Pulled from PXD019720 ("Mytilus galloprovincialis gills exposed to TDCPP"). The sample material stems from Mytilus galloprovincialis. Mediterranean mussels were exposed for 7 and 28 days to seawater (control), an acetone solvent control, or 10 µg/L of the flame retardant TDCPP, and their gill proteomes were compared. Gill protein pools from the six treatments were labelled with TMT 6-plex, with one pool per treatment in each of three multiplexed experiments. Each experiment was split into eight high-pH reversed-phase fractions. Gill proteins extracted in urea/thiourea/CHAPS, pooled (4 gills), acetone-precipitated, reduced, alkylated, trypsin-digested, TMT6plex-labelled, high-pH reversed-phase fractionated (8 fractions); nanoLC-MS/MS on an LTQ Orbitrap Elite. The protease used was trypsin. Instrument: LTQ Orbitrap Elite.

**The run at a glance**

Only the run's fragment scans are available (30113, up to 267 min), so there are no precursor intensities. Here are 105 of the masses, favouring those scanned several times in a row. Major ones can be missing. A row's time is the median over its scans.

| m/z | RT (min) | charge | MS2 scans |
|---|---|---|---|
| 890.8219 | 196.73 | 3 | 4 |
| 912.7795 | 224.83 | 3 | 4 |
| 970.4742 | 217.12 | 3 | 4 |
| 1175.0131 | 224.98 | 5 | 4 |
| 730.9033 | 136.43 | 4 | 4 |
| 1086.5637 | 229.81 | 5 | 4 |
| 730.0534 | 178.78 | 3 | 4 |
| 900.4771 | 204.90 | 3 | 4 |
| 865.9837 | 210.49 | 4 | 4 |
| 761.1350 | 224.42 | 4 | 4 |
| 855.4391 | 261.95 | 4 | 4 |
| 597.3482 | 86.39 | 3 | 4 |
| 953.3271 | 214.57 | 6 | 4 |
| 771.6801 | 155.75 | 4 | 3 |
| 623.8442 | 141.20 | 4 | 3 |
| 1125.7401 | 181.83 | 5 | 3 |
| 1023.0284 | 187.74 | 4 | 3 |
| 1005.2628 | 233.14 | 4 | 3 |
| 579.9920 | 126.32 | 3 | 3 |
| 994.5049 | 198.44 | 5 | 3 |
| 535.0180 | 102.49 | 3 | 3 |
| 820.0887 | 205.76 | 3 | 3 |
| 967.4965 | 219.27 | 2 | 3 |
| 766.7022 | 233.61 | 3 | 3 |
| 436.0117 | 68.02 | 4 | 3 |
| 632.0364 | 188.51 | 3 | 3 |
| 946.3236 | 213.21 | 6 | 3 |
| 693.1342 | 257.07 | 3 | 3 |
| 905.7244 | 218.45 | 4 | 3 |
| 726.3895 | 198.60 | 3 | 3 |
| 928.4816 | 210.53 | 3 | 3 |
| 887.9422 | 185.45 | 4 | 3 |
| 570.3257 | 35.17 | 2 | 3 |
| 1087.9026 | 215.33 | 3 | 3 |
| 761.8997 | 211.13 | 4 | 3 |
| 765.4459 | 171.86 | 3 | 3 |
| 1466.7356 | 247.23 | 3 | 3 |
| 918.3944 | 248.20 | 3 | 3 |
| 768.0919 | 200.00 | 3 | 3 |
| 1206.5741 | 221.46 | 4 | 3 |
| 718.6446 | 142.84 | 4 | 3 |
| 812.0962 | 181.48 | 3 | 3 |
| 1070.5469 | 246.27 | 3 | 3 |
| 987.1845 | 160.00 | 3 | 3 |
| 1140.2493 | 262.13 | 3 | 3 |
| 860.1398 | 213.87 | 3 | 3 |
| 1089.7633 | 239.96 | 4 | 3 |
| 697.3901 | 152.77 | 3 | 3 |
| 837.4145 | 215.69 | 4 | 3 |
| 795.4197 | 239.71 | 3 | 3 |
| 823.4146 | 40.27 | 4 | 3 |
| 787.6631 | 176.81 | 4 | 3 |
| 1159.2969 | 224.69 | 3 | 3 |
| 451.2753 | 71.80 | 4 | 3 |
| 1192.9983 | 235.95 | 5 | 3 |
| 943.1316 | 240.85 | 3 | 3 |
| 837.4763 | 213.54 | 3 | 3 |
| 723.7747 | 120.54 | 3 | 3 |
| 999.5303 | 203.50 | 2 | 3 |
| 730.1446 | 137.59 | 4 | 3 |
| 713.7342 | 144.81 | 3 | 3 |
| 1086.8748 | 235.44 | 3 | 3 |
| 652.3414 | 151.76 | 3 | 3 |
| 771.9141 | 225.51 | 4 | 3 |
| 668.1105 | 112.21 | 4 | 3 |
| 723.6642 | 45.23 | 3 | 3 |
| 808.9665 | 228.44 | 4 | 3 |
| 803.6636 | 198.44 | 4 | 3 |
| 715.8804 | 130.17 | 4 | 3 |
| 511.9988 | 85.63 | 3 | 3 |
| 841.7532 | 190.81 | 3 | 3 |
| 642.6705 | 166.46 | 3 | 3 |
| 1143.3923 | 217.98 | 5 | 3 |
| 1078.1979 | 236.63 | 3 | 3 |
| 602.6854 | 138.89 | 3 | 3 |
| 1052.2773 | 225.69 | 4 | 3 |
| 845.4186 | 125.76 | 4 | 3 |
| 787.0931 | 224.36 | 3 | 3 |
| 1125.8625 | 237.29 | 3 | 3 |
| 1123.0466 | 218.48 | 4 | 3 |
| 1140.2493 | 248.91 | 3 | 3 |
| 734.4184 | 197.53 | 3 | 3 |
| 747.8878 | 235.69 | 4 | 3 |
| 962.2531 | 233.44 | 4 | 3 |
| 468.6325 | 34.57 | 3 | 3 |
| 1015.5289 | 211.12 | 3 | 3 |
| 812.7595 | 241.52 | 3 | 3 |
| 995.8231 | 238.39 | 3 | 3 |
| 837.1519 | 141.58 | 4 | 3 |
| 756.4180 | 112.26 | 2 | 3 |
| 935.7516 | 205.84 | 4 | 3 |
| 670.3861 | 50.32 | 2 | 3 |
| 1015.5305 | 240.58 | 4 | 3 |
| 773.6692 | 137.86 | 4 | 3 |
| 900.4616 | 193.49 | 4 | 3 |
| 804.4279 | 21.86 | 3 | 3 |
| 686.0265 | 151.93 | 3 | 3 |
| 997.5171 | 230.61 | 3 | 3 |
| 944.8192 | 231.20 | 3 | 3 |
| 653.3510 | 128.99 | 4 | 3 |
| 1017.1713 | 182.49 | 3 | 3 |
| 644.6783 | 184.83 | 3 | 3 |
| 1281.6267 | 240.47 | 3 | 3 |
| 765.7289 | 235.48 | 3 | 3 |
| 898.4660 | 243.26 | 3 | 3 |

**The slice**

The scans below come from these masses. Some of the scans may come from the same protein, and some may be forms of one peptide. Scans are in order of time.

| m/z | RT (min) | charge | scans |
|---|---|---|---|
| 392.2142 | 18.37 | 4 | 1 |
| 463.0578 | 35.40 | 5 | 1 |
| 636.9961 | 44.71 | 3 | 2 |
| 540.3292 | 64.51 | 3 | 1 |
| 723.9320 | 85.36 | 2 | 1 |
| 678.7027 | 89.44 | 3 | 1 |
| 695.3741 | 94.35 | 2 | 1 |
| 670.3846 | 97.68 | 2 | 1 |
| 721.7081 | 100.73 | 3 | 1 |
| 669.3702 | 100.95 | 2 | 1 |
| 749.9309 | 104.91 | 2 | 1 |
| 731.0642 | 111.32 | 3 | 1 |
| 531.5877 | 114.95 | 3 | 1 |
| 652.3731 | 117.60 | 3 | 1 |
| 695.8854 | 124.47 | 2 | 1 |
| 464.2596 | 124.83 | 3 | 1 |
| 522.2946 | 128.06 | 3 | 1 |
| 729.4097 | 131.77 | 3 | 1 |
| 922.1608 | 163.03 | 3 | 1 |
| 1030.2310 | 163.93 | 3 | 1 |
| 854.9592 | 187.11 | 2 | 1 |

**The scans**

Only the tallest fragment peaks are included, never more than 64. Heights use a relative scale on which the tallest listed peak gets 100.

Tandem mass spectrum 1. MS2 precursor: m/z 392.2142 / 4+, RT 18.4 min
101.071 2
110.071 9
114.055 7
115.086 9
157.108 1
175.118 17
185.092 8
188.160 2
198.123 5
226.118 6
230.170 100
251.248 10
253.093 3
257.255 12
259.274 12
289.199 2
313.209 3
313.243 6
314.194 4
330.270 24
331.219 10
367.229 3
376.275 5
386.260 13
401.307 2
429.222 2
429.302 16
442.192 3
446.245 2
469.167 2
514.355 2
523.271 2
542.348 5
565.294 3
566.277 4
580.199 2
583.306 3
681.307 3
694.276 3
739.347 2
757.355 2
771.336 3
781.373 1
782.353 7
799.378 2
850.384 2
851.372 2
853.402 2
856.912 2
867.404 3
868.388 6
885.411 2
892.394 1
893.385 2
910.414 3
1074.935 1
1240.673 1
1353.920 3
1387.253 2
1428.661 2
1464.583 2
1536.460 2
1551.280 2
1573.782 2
Peak annotations: {"175.12": "y1", "331.22": "y2", "446.25": "y3", "583.31": "y4", "799.38": "y6", "114.06": "b1", "185.09": "b2", "542.35": "b3", "157.11": "y1-H2O", "313.21": "y2-H2O", "314.19": "y2-NH3", "429.22": "y3-NH3", "565.29": "y4-H2O", "566.28": "y4-NH3", "681.31": "y5-NH3", "781.37": "y6-H2O", "782.35": "y6-NH3", "910.41": "y7-NH3", "514.36": "a3", "442.19": "PQTD internal", "469.17": "TDHD internal", "694.28": "PQTDHD internal", "101.07": "Imm-Q", "110.07": "Imm-H", "230.17": "cleaved tag"}
Sequence: [Acetyl]-AAK[TMT6plex]PQTDHDRR, probability 99%
From: Alpha-1,4 glucan phosphorylase (MGAL_10B047227, A0A8B6CW94)

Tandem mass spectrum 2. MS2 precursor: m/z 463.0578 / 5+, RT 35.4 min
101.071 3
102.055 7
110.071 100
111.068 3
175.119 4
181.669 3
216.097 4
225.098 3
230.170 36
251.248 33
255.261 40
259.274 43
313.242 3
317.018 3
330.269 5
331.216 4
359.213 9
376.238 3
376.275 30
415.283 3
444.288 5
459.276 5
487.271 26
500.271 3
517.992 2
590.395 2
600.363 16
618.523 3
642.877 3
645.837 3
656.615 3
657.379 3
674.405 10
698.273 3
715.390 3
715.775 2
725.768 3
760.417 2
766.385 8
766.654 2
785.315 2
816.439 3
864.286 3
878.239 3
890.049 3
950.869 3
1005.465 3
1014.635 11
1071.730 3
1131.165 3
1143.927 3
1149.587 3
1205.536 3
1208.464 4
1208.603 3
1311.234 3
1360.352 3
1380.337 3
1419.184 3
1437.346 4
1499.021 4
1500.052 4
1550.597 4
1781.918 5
Peak annotations: {"376.28": "y1", "715.39": "y4", "816.44": "y5", "359.21": "b1", "487.27": "b2", "657.38": "b4", "1014.64": "b5", "331.22": "a1", "459.28": "a2", "101.07": "Imm-Q", "102.06": "Imm-E", "110.07": "Imm-H", "230.17": "cleaved tag"}
Sequence: [TMT6plex]-EQLGK[TMT6plex]HESQTDHSK[TMT6plex], probability 99%
From: Cortactin (MGAL_10B060792, A0A8B6BP95)

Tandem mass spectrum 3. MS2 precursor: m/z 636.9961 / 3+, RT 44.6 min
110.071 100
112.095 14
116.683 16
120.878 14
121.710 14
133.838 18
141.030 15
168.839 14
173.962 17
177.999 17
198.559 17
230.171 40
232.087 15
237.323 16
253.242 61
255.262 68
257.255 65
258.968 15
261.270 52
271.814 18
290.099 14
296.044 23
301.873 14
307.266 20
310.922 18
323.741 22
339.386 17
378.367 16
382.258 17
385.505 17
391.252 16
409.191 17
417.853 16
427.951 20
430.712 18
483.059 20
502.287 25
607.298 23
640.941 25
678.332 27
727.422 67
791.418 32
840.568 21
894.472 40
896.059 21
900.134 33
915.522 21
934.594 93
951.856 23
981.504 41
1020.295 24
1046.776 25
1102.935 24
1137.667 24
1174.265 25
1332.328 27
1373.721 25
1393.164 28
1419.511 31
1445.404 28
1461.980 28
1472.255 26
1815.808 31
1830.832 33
Peak annotations: {"894.47": "y6", "981.50": "y7", "607.30": "b3", "678.33": "b4", "791.42": "b5", "727.42": "b5-CH4SO", "110.07": "Imm-H", "230.17": "cleaved tag"}
Sequence: [TMT6plex]-ETM[Oxidation]ALHSSQTDSK[TMT6plex], probability 90%
From: Cortactin (MGAL_10B060792, A0A8B6BP95)

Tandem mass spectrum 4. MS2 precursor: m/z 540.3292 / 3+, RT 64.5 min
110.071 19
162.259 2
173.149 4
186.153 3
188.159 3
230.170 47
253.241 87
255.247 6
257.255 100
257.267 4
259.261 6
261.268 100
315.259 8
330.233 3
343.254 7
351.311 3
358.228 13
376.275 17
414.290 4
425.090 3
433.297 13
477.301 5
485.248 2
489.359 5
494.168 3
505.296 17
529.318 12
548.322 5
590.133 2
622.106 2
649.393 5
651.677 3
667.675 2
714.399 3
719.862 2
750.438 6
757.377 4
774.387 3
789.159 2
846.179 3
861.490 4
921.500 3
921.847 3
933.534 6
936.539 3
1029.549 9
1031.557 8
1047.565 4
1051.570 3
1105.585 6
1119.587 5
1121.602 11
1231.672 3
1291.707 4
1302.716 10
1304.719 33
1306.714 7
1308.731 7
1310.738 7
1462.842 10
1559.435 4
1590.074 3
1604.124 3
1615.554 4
Peak annotations: {"376.28": "y1", "433.30": "y2", "548.32": "y3", "343.25": "b1", "414.29": "b2", "529.32": "b3", "714.40": "b5", "315.26": "a1", "230.17": "cleaved tag"}
Sequence: [TMT6plex]-IADANK[TMT6plex]DGK[TMT6plex], probability 90%
From: Calmodulin (MGAL_10B073300, A0A8B6DUX9)

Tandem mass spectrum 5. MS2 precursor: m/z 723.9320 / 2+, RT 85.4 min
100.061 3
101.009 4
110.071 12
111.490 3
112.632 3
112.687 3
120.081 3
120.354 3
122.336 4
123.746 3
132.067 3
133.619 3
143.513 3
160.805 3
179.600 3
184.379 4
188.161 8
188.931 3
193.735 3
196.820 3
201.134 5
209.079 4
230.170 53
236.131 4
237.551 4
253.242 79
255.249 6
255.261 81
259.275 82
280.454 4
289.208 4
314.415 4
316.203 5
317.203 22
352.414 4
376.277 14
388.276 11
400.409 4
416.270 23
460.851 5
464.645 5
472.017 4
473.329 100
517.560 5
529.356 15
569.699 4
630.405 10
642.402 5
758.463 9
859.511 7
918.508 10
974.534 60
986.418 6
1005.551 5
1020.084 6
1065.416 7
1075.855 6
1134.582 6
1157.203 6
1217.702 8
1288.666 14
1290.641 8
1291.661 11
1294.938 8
Peak annotations: {"376.28": "y1", "473.33": "y2", "918.51": "y6", "317.20": "b1", "416.27": "b2", "529.36": "b3", "630.41": "b4", "758.46": "b5", "859.51": "b6", "974.53": "b7", "289.21": "a1", "388.28": "a2", "230.17": "cleaved tag"}
Sequence: [TMT6plex]-SVLTQTDPK[TMT6plex], probability 99%
From: C2H2-type domain-containing protein (MGAL_10B092752, A0A8B6CPA9)

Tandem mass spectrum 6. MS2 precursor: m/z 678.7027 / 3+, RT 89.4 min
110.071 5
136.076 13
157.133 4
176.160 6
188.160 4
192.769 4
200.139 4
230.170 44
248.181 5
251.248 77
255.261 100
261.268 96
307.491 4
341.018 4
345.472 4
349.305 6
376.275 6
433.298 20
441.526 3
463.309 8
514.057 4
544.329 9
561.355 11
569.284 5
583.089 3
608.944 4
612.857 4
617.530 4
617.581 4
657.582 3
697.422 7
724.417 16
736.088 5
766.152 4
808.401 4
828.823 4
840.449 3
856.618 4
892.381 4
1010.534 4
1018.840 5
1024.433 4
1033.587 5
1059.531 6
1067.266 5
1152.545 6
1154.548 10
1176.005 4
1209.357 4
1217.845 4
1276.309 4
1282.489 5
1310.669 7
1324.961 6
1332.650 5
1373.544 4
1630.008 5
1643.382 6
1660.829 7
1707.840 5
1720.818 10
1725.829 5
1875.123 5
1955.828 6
Peak annotations: {"376.28": "y1", "433.30": "y2", "561.36": "y3", "724.42": "y4", "1059.53": "y7", "1332.65": "y10", "1310.67": "b8", "544.33": "y3-NH3", "136.08": "Imm-Y", "230.17": "cleaved tag"}
Sequence: [TMT6plex]-DK[TMT6plex]AAMGYDYQGK[TMT6plex], probability 90%
From: Cortactin (MGAL_10B060792, A0A8B6BP95)

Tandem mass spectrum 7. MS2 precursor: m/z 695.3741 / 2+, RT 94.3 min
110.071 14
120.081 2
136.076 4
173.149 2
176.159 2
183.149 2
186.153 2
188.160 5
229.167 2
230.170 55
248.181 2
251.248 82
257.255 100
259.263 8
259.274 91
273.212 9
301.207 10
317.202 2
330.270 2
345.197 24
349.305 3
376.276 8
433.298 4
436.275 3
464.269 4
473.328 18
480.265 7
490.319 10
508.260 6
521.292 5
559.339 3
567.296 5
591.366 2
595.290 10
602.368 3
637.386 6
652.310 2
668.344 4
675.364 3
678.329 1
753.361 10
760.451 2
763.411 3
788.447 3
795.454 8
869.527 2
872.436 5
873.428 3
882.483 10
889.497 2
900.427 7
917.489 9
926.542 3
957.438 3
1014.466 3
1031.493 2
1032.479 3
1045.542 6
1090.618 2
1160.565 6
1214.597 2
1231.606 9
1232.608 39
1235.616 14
Peak annotations: {"376.28": "y1", "433.30": "y2", "490.32": "y3", "637.39": "y4", "795.45": "y6", "882.48": "y7", "1045.54": "y8", "345.20": "b1", "508.26": "b2", "595.29": "b3", "753.36": "b5", "900.43": "b6", "957.44": "b7", "1014.47": "b8", "678.33": "b4-H2O", "317.20": "a1", "480.27": "a2", "567.30": "a3", "872.44": "a6", "120.08": "Imm-F", "136.08": "Imm-Y", "230.17": "cleaved tag"}
Sequence: [TMT6plex]-DYSTGFGGK[TMT6plex], probability 99%
From: Cortactin (MGAL_10B060792, A0A8B6BP95)

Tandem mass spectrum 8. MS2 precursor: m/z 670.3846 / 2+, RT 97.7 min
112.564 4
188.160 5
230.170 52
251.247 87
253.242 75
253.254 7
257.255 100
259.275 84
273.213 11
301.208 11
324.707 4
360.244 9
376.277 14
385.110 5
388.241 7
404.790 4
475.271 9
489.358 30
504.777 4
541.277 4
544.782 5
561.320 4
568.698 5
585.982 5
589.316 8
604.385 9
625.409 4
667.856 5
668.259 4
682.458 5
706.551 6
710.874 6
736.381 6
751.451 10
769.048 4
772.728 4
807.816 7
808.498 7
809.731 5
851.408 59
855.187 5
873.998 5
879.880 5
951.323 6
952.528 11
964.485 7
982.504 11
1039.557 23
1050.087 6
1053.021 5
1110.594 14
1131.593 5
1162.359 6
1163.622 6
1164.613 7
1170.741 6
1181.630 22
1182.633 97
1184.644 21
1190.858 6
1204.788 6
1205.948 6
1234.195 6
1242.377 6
Peak annotations: {"376.28": "y1", "489.36": "y2", "604.39": "y3", "751.45": "y4", "952.53": "y6", "1039.56": "y7", "301.21": "b1", "388.24": "b2", "475.27": "b3", "589.32": "b4", "736.38": "b5", "851.41": "b6", "964.49": "b7", "273.21": "a1", "360.24": "a2", "561.32": "a4", "230.17": "cleaved tag"}
Sequence: [TMT6plex]-ASSNFDLK[TMT6plex], probability 99%
From: Alpha-1,4 glucan phosphorylase (MGAL_10B047227, A0A8B6CW94)

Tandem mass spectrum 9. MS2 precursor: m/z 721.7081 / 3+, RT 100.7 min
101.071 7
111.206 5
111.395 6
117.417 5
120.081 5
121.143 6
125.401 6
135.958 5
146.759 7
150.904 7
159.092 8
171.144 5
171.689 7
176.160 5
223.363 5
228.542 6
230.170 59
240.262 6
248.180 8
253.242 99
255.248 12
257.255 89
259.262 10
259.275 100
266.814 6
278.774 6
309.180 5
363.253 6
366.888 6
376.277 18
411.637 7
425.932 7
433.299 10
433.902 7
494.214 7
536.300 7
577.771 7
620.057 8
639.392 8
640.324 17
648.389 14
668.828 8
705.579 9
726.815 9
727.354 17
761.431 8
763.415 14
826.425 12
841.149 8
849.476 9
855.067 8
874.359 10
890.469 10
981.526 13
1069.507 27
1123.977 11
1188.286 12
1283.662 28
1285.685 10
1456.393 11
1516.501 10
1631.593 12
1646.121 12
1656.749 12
Peak annotations: {"376.28": "y1", "433.30": "y2", "648.39": "y4", "763.42": "y5", "981.53": "y7", "640.32": "b4", "727.35": "b5", "826.43": "b6", "1069.51": "b8", "101.07": "Imm-Q", "120.08": "Imm-F", "230.17": "cleaved tag"}
Sequence: [TMT6plex]-GHTDSVQDIAFDNTGK[TMT6plex], probability 99%
From: Lissencephaly-1 homolog (MGAL_10B066324, A0A8B6GU85)

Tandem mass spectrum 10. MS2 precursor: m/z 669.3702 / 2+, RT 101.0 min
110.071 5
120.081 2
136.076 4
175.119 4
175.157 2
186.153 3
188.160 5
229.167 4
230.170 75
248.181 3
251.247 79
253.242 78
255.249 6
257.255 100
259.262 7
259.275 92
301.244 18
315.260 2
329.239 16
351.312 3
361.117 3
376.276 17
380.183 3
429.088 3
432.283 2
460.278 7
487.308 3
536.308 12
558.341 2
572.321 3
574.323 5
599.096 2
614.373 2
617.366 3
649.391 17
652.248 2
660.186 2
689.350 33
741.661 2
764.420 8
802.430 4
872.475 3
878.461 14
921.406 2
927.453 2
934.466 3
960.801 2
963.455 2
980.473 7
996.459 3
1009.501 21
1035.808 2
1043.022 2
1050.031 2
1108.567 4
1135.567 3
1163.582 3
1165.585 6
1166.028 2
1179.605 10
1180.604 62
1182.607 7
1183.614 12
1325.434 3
Peak annotations: {"376.28": "y1", "536.31": "y2", "649.39": "y3", "764.42": "y4", "878.46": "y5", "1009.50": "y6", "329.24": "b1", "460.28": "b2", "574.32": "b3", "689.35": "b4", "802.43": "b5", "301.24": "a1", "432.28": "a2", "361.12": "MND internal", "230.17": "cleaved tag"}
Sequence: [TMT6plex]-VMNDLC[Carbamidomethyl]K[TMT6plex], probability 99%
From: Protein N-terminal asparagine amidohydrolase (MGAL_10B020285, A0A8B6F376)

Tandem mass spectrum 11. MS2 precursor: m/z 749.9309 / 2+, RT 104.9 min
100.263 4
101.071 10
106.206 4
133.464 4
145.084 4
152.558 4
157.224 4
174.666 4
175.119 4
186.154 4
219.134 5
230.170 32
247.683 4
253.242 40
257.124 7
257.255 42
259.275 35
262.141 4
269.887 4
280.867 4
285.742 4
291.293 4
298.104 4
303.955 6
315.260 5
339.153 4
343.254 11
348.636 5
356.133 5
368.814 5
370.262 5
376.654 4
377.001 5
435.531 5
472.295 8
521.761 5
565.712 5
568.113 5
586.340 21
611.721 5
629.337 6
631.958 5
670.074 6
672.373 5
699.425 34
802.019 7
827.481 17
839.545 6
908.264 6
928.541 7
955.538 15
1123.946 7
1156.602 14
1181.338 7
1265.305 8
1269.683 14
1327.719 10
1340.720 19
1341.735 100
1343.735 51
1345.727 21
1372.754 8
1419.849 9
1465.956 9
Peak annotations: {"175.12": "y1", "672.37": "y5", "1156.60": "y9", "343.25": "b1", "472.30": "b2", "586.34": "b3", "699.43": "b4", "827.48": "b5", "955.54": "b6", "315.26": "a1", "101.07": "Imm-Q", "230.17": "cleaved tag"}
Sequence: [TMT6plex]-LENIQQLQQR, probability 99%
From: Doublecortin domain-containing protein (MGAL_10B029054, A0A8B6DSZ8)

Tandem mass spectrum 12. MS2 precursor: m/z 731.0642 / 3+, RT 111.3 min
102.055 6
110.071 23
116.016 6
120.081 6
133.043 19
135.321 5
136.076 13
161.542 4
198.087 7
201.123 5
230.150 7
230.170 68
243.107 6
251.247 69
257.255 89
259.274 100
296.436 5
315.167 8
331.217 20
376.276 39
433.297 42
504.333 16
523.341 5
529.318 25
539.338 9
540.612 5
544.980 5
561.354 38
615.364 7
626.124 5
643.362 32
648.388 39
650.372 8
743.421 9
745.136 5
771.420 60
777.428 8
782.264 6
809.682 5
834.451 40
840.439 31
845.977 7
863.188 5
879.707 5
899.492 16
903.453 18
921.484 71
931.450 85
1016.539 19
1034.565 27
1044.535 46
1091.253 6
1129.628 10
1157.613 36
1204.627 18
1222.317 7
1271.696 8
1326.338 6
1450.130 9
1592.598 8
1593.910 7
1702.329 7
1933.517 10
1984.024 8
Peak annotations: {"376.28": "y1", "433.30": "y2", "504.33": "y3", "561.35": "y4", "648.39": "y5", "777.43": "y6", "834.45": "y7", "921.48": "y8", "1034.57": "y9", "331.22": "b1", "529.32": "b3", "643.36": "b4", "771.42": "b5", "931.45": "b6", "1044.54": "b7", "1157.61": "b8", "615.36": "a4", "743.42": "a5", "903.45": "a6", "1016.54": "a7", "1129.63": "a8", "201.12": "IS internal", "243.11": "NQ internal", "102.06": "Imm-E", "133.04": "Imm-C(cam)", "230.17": "cleaved tag"}
Sequence: [TMT6plex]-TPTNQC[Carbamidomethyl]ILISGESGAGK[TMT6plex], probability 99%
From: Uncharacterized protein (MGAL_10B086313, A0A8B6H7L9)

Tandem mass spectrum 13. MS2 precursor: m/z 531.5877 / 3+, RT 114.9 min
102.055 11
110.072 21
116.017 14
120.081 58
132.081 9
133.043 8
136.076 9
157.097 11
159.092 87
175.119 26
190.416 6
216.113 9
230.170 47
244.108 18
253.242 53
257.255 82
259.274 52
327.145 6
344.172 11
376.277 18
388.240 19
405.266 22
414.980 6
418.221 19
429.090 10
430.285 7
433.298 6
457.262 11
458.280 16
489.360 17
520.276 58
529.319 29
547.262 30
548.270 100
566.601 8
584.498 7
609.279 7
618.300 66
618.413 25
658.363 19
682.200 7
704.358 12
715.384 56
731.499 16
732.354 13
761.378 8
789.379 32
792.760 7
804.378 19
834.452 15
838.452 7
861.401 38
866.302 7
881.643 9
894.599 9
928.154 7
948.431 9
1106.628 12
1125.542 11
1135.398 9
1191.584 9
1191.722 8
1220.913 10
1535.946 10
Peak annotations: {"175.12": "y1", "418.22": "y3", "547.26": "y4", "618.30": "y5", "804.38": "y6", "861.40": "y7", "948.43": "y8", "388.24": "b2", "548.27": "b3", "732.35": "b5", "789.38": "b6", "344.17": "y2-NH3", "520.28": "a3", "704.36": "a5", "761.38": "a6", "102.06": "Imm-E", "133.04": "Imm-C(cam)", "159.09": "Imm-W", "230.17": "cleaved tag"}
Sequence: [TMT6plex]-TGC[Carbamidomethyl]PSGWAEGWR, probability 99%
From: Apextrin C-terminal domain-containing protein (AM593_05887, A0A3L5TUU9)

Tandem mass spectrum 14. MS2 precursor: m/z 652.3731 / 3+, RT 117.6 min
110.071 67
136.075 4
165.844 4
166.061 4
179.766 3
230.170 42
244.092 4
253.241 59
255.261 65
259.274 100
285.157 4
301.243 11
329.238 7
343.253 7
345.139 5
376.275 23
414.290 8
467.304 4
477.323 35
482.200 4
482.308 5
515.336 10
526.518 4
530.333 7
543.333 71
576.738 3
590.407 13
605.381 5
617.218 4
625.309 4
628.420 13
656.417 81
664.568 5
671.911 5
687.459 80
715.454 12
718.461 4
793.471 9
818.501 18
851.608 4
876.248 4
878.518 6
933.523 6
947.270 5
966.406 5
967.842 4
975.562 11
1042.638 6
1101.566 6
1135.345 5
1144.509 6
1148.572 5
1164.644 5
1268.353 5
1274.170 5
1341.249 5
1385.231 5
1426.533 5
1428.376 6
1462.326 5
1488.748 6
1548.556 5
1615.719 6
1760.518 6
Peak annotations: {"376.28": "y1", "477.32": "y2", "590.41": "y3", "687.46": "y4", "818.50": "y5", "933.52": "y6", "343.25": "b1", "414.29": "b2", "543.33": "b3", "656.42": "b4", "793.47": "b5", "515.34": "a3", "628.42": "a4", "244.09": "QD internal", "345.14": "TQD internal", "482.20": "HTQD internal", "110.07": "Imm-H", "230.17": "cleaved tag"}
Sequence: [TMT6plex]-IAEIHTQDMPLTK[TMT6plex], probability 99%
From: Choline/ethanolamine kinase (MGAL_10B042037, A0A8B6DRE9)

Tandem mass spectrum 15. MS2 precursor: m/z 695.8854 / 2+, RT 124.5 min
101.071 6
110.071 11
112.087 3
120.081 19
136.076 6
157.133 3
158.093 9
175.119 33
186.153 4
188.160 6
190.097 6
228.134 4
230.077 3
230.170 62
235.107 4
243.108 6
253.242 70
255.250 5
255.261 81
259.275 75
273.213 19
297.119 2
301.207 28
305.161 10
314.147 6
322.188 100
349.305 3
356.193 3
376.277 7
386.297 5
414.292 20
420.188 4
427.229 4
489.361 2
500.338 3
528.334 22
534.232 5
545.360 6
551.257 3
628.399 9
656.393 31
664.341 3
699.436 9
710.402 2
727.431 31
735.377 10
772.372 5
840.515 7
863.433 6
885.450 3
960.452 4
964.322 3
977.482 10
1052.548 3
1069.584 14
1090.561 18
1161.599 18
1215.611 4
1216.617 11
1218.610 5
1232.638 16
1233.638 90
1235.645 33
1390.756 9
Peak annotations: {"175.12": "y1", "322.19": "y2", "551.26": "y4", "664.34": "y5", "735.38": "y6", "863.43": "y7", "977.48": "y8", "1090.56": "y9", "301.21": "b1", "414.29": "b2", "528.33": "b3", "656.39": "b4", "727.43": "b5", "840.52": "b6", "1069.58": "b8", "158.09": "y1-NH3", "305.16": "y2-NH3", "420.19": "y3-NH3", "534.23": "y4-NH3", "960.45": "y8-NH3", "710.40": "b5-NH3", "273.21": "a1", "386.30": "a2", "500.34": "a3", "628.40": "a4", "699.44": "a5", "1390.76": "precursor", "228.13": "LN internal", "230.08": "ND internal", "243.11": "NQ internal", "314.15": "NQA internal", "356.19": "LNQ internal", "427.23": "LNQA internal", "101.07": "Imm-Q", "112.09": "Imm-R-NH3", "120.08": "Imm-F", "230.17": "cleaved tag"}
Sequence: [TMT6plex]-ALNQALNDFR, probability 99%
From: RIB43A-like with coiled-coils protein 2 (MGAL_10B031858, A0A8B6FBZ7)

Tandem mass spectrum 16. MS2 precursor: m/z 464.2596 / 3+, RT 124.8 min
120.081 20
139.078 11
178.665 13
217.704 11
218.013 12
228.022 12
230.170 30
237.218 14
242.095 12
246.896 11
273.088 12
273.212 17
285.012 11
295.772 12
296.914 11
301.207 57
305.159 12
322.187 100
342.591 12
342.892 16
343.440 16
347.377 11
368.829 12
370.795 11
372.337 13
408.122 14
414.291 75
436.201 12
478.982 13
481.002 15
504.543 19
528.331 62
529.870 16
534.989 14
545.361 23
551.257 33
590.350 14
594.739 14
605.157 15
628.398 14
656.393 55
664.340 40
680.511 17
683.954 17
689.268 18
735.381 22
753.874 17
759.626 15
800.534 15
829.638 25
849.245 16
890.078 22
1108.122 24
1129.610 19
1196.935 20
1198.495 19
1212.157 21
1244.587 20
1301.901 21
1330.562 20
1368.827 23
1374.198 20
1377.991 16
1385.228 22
The same neutral mass as scan 15, in a different charge state and at about the same time. Recurring here: that scan's b1, b2, b3, b4, y2, y4, y5 and y6.
Peak annotations: {"322.19": "y2", "551.26": "y4", "664.34": "y5", "735.38": "y6", "301.21": "b1", "414.29": "b2", "528.33": "b3", "656.39": "b4", "305.16": "y2-NH3", "273.21": "a1", "628.40": "a4", "120.08": "Imm-F", "230.17": "cleaved tag"}
Sequence: [TMT6plex]-ALNQALNDFR, probability 99%
From: RIB43A-like with coiled-coils protein 2 (MGAL_10B031858, A0A8B6FBZ7)

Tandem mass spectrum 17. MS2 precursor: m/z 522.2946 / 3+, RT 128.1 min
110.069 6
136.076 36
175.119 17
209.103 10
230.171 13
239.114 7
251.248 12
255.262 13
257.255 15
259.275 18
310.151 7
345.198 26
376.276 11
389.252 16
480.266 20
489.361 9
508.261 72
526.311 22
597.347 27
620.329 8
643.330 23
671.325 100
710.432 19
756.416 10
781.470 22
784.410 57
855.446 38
Peak annotations: {"175.12": "y1", "389.25": "y3", "526.31": "y4", "597.35": "y5", "710.43": "y6", "781.47": "y7", "345.20": "b1", "508.26": "b2", "671.33": "b3", "784.41": "b4", "855.45": "b5", "480.27": "a2", "643.33": "a3", "756.42": "a4", "209.10": "AH internal", "239.11": "HT internal", "310.15": "AHT internal", "110.07": "Imm-H", "136.08": "Imm-Y", "230.17": "cleaved tag"}
Sequence: [TMT6plex]-DYYLALAHTIR, probability 99%
From: Alpha-1,4 glucan phosphorylase (MGAL_10B047227, A0A8B6CW94)

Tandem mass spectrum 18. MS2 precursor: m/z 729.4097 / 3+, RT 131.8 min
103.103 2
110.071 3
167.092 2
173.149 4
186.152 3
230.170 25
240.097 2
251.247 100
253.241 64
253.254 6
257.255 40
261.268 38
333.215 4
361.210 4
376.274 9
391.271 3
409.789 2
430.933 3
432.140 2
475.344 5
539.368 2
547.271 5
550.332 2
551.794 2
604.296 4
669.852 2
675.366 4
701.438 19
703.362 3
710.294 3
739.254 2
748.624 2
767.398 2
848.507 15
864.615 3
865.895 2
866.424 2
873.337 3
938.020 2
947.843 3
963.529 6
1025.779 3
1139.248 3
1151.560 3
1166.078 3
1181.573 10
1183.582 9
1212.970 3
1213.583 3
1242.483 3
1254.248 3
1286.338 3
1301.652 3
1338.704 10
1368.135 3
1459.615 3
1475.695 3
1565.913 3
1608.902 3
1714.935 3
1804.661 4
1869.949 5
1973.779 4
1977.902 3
Peak annotations: {"376.27": "y1", "475.34": "y2", "701.44": "y4", "848.51": "y5", "963.53": "y6", "361.21": "b1", "547.27": "b3", "604.30": "b4", "703.36": "b5", "866.42": "b6", "1338.70": "b8", "669.85": "b8(2+)", "333.22": "a1", "675.37": "a5", "230.17": "cleaved tag"}
Sequence: [TMT6plex]-MGEGVYK[TMT6plex]DFPEVK[TMT6plex], probability 99%
From: a variant or close relative of Prostaglandin-H2 D-isomerase / glutathione transferase (MGAL_10B076420, A0A8B6DTL1)

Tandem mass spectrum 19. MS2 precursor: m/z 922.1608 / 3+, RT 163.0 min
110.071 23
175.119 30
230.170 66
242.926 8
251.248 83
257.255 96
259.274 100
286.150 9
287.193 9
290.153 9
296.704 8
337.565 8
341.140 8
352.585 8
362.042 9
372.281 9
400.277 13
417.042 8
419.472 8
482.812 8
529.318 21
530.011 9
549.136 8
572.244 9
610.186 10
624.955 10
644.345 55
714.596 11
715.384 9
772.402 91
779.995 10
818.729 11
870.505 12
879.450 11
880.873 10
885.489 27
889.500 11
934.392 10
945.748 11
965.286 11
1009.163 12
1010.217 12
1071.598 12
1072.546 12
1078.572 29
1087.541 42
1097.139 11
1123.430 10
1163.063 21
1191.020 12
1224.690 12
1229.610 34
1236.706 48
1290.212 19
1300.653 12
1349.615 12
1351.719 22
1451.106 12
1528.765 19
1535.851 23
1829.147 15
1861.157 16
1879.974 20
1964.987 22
Peak annotations: {"175.12": "y1", "879.45": "y6", "1236.71": "y7", "1351.72": "y8", "1535.85": "y10", "1879.97": "y14", "287.19": "b1", "400.28": "b2", "529.32": "b3", "644.35": "b4", "715.38": "b5", "772.40": "b6", "885.49": "b7", "1087.54": "b9", "1229.61": "b11", "1300.65": "b12", "1528.77": "b14", "286.15": "y2-NH3", "372.28": "a2", "230.17": "cleaved tag"}
Sequence: [TMT6plex]-GIEDAGISDAAALDK[TMT6plex]NYWIQR, probability 99%
From: Golgin subfamily B member 1 (MGAL_10B045670, A0A8B6HSS0)

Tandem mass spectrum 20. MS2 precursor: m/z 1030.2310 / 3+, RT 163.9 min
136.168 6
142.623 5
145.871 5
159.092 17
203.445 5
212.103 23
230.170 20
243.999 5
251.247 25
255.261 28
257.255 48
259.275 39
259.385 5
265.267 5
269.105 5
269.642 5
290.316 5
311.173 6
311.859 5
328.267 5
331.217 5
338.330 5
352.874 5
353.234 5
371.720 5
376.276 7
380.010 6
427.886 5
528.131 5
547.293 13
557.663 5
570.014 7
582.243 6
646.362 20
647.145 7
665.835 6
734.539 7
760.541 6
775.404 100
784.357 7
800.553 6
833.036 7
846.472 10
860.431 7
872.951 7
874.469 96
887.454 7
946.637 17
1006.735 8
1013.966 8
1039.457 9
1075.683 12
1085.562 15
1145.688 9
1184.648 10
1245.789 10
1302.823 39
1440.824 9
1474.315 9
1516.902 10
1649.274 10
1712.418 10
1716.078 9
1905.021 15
Peak annotations: {"376.28": "y1", "946.64": "y4", "1075.68": "y5", "1245.79": "y7", "1302.82": "y8", "1516.90": "y10", "1905.02": "y13", "547.29": "b3", "646.36": "b4", "775.40": "b5", "874.47": "b6", "1085.56": "b8", "1184.65": "b9", "331.22": "a1", "846.47": "a6", "212.10": "PN internal", "311.17": "VPN internal", "159.09": "Imm-W", "230.17": "cleaved tag"}
Sequence: [TMT6plex]-ETSVEVPNVSWDDVGGLENVK[TMT6plex]K[TMT6plex], probability 95%
From: Transitional endoplasmic reticulum ATPase (MGAL_10B073396, A0A8B6DJV9)

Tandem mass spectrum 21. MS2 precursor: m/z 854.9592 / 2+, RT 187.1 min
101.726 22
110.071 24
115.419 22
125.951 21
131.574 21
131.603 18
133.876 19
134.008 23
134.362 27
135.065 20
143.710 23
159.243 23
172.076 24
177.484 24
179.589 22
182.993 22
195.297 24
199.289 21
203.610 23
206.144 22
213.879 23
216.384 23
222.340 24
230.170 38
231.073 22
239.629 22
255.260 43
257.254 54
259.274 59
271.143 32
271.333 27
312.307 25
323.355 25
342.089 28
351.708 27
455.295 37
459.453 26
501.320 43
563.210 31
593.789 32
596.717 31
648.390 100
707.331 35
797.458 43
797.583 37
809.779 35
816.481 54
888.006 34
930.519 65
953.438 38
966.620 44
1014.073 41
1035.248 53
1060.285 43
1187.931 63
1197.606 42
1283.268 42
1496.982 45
Peak annotations: {"501.32": "b3", "648.39": "b4", "816.48": "b6", "930.52": "b7", "230.17": "cleaved tag"}
Sequence: [TMT6plex]-TGLFPANYVELQQ, probability 25%
From: Cortactin (MGAL_10B060792, A0A8B6BP95), if the peptide is right

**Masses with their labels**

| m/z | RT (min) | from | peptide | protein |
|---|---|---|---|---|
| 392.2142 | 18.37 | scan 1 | [Acetyl]-AAK[TMT6plex]PQTDHDRR | Alpha-1,4 glucan phosphorylase (A0A8B6CW94) |
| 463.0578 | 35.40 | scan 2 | [TMT6plex]-EQLGK[TMT6plex]HESQTDHSK[TMT6plex] | Cortactin (A0A8B6BP95) |
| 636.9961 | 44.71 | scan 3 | [TMT6plex]-ETM[Oxidation]ALHSSQTDSK[TMT6plex] | Cortactin (A0A8B6BP95) |
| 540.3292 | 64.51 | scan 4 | [TMT6plex]-IADANK[TMT6plex]DGK[TMT6plex] | Calmodulin (A0A8B6DUX9) |
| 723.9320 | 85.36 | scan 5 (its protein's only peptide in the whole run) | [TMT6plex]-SVLTQTDPK[TMT6plex] | C2H2-type domain-containing protein (A0A8B6CPA9) (rests on one peptide) |
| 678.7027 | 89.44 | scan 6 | [TMT6plex]-DK[TMT6plex]AAMGYDYQGK[TMT6plex] | Cortactin (A0A8B6BP95) |
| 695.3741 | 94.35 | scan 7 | [TMT6plex]-DYSTGFGGK[TMT6plex] | Cortactin (A0A8B6BP95) |
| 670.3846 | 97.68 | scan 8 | [TMT6plex]-ASSNFDLK[TMT6plex] | Alpha-1,4 glucan phosphorylase (A0A8B6CW94) |
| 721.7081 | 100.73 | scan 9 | [TMT6plex]-GHTDSVQDIAFDNTGK[TMT6plex] | Lissencephaly-1 homolog (A0A8B6GU85) |
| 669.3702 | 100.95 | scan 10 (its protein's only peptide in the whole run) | [TMT6plex]-VMNDLC[Carbamidomethyl]K[TMT6plex] | Protein N-terminal asparagine amidohydrolase (A0A8B6F376) (rests on one peptide) |
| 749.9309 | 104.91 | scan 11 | [TMT6plex]-LENIQQLQQR | Doublecortin domain-containing protein (A0A8B6DSZ8) |
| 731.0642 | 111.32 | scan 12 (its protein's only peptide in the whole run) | [TMT6plex]-TPTNQC[Carbamidomethyl]ILISGESGAGK[TMT6plex] | Uncharacterized protein (A0A8B6H7L9) (rests on one peptide) |
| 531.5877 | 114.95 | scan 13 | [TMT6plex]-TGC[Carbamidomethyl]PSGWAEGWR | Apextrin C-terminal domain-containing protein (A0A3L5TUU9) |
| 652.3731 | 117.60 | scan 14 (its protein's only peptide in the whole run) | [TMT6plex]-IAEIHTQDMPLTK[TMT6plex] | Choline/ethanolamine kinase (A0A8B6DRE9) (rests on one peptide) |
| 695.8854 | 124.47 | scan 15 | [TMT6plex]-ALNQALNDFR | RIB43A-like with coiled-coils protein 2 (A0A8B6FBZ7) |
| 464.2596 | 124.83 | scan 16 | [TMT6plex]-ALNQALNDFR | RIB43A-like with coiled-coils protein 2 (A0A8B6FBZ7) |
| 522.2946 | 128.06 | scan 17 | [TMT6plex]-DYYLALAHTIR | Alpha-1,4 glucan phosphorylase (A0A8B6CW94) |
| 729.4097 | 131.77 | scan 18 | [TMT6plex]-MGEGVYK[TMT6plex]DFPEVK[TMT6plex] | a variant or close relative of Prostaglandin-H2 D-isomerase / glutathione transferase (A0A8B6DTL1) |
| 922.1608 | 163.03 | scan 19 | [TMT6plex]-GIEDAGISDAAALDK[TMT6plex]NYWIQR | Golgin subfamily B member 1 (A0A8B6HSS0) |
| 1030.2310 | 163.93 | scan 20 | [TMT6plex]-ETSVEVPNVSWDDVGGLENVK[TMT6plex]K[TMT6plex] | Transitional endoplasmic reticulum ATPase (A0A8B6DJV9) |
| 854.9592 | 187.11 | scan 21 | [TMT6plex]-TGLFPANYVELQQ (only a guess) | Cortactin (A0A8B6BP95), if the peptide is right |

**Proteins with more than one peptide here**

- Scans 1, 8 and 17: 3 peptides of Alpha-1,4 glucan phosphorylase (MGAL_10B047227, A0A8B6CW94). These scans cover residues 2-12, 52-62 and 250-257 of its 855 residues.
- Scans 2, 3, 6 and 7: 4 peptides of Cortactin (MGAL_10B060792, A0A8B6BP95). These scans cover residues 231-242, 251-259, 426-439 and 463-475 of its 723 residues. Scan 21 may belong here too.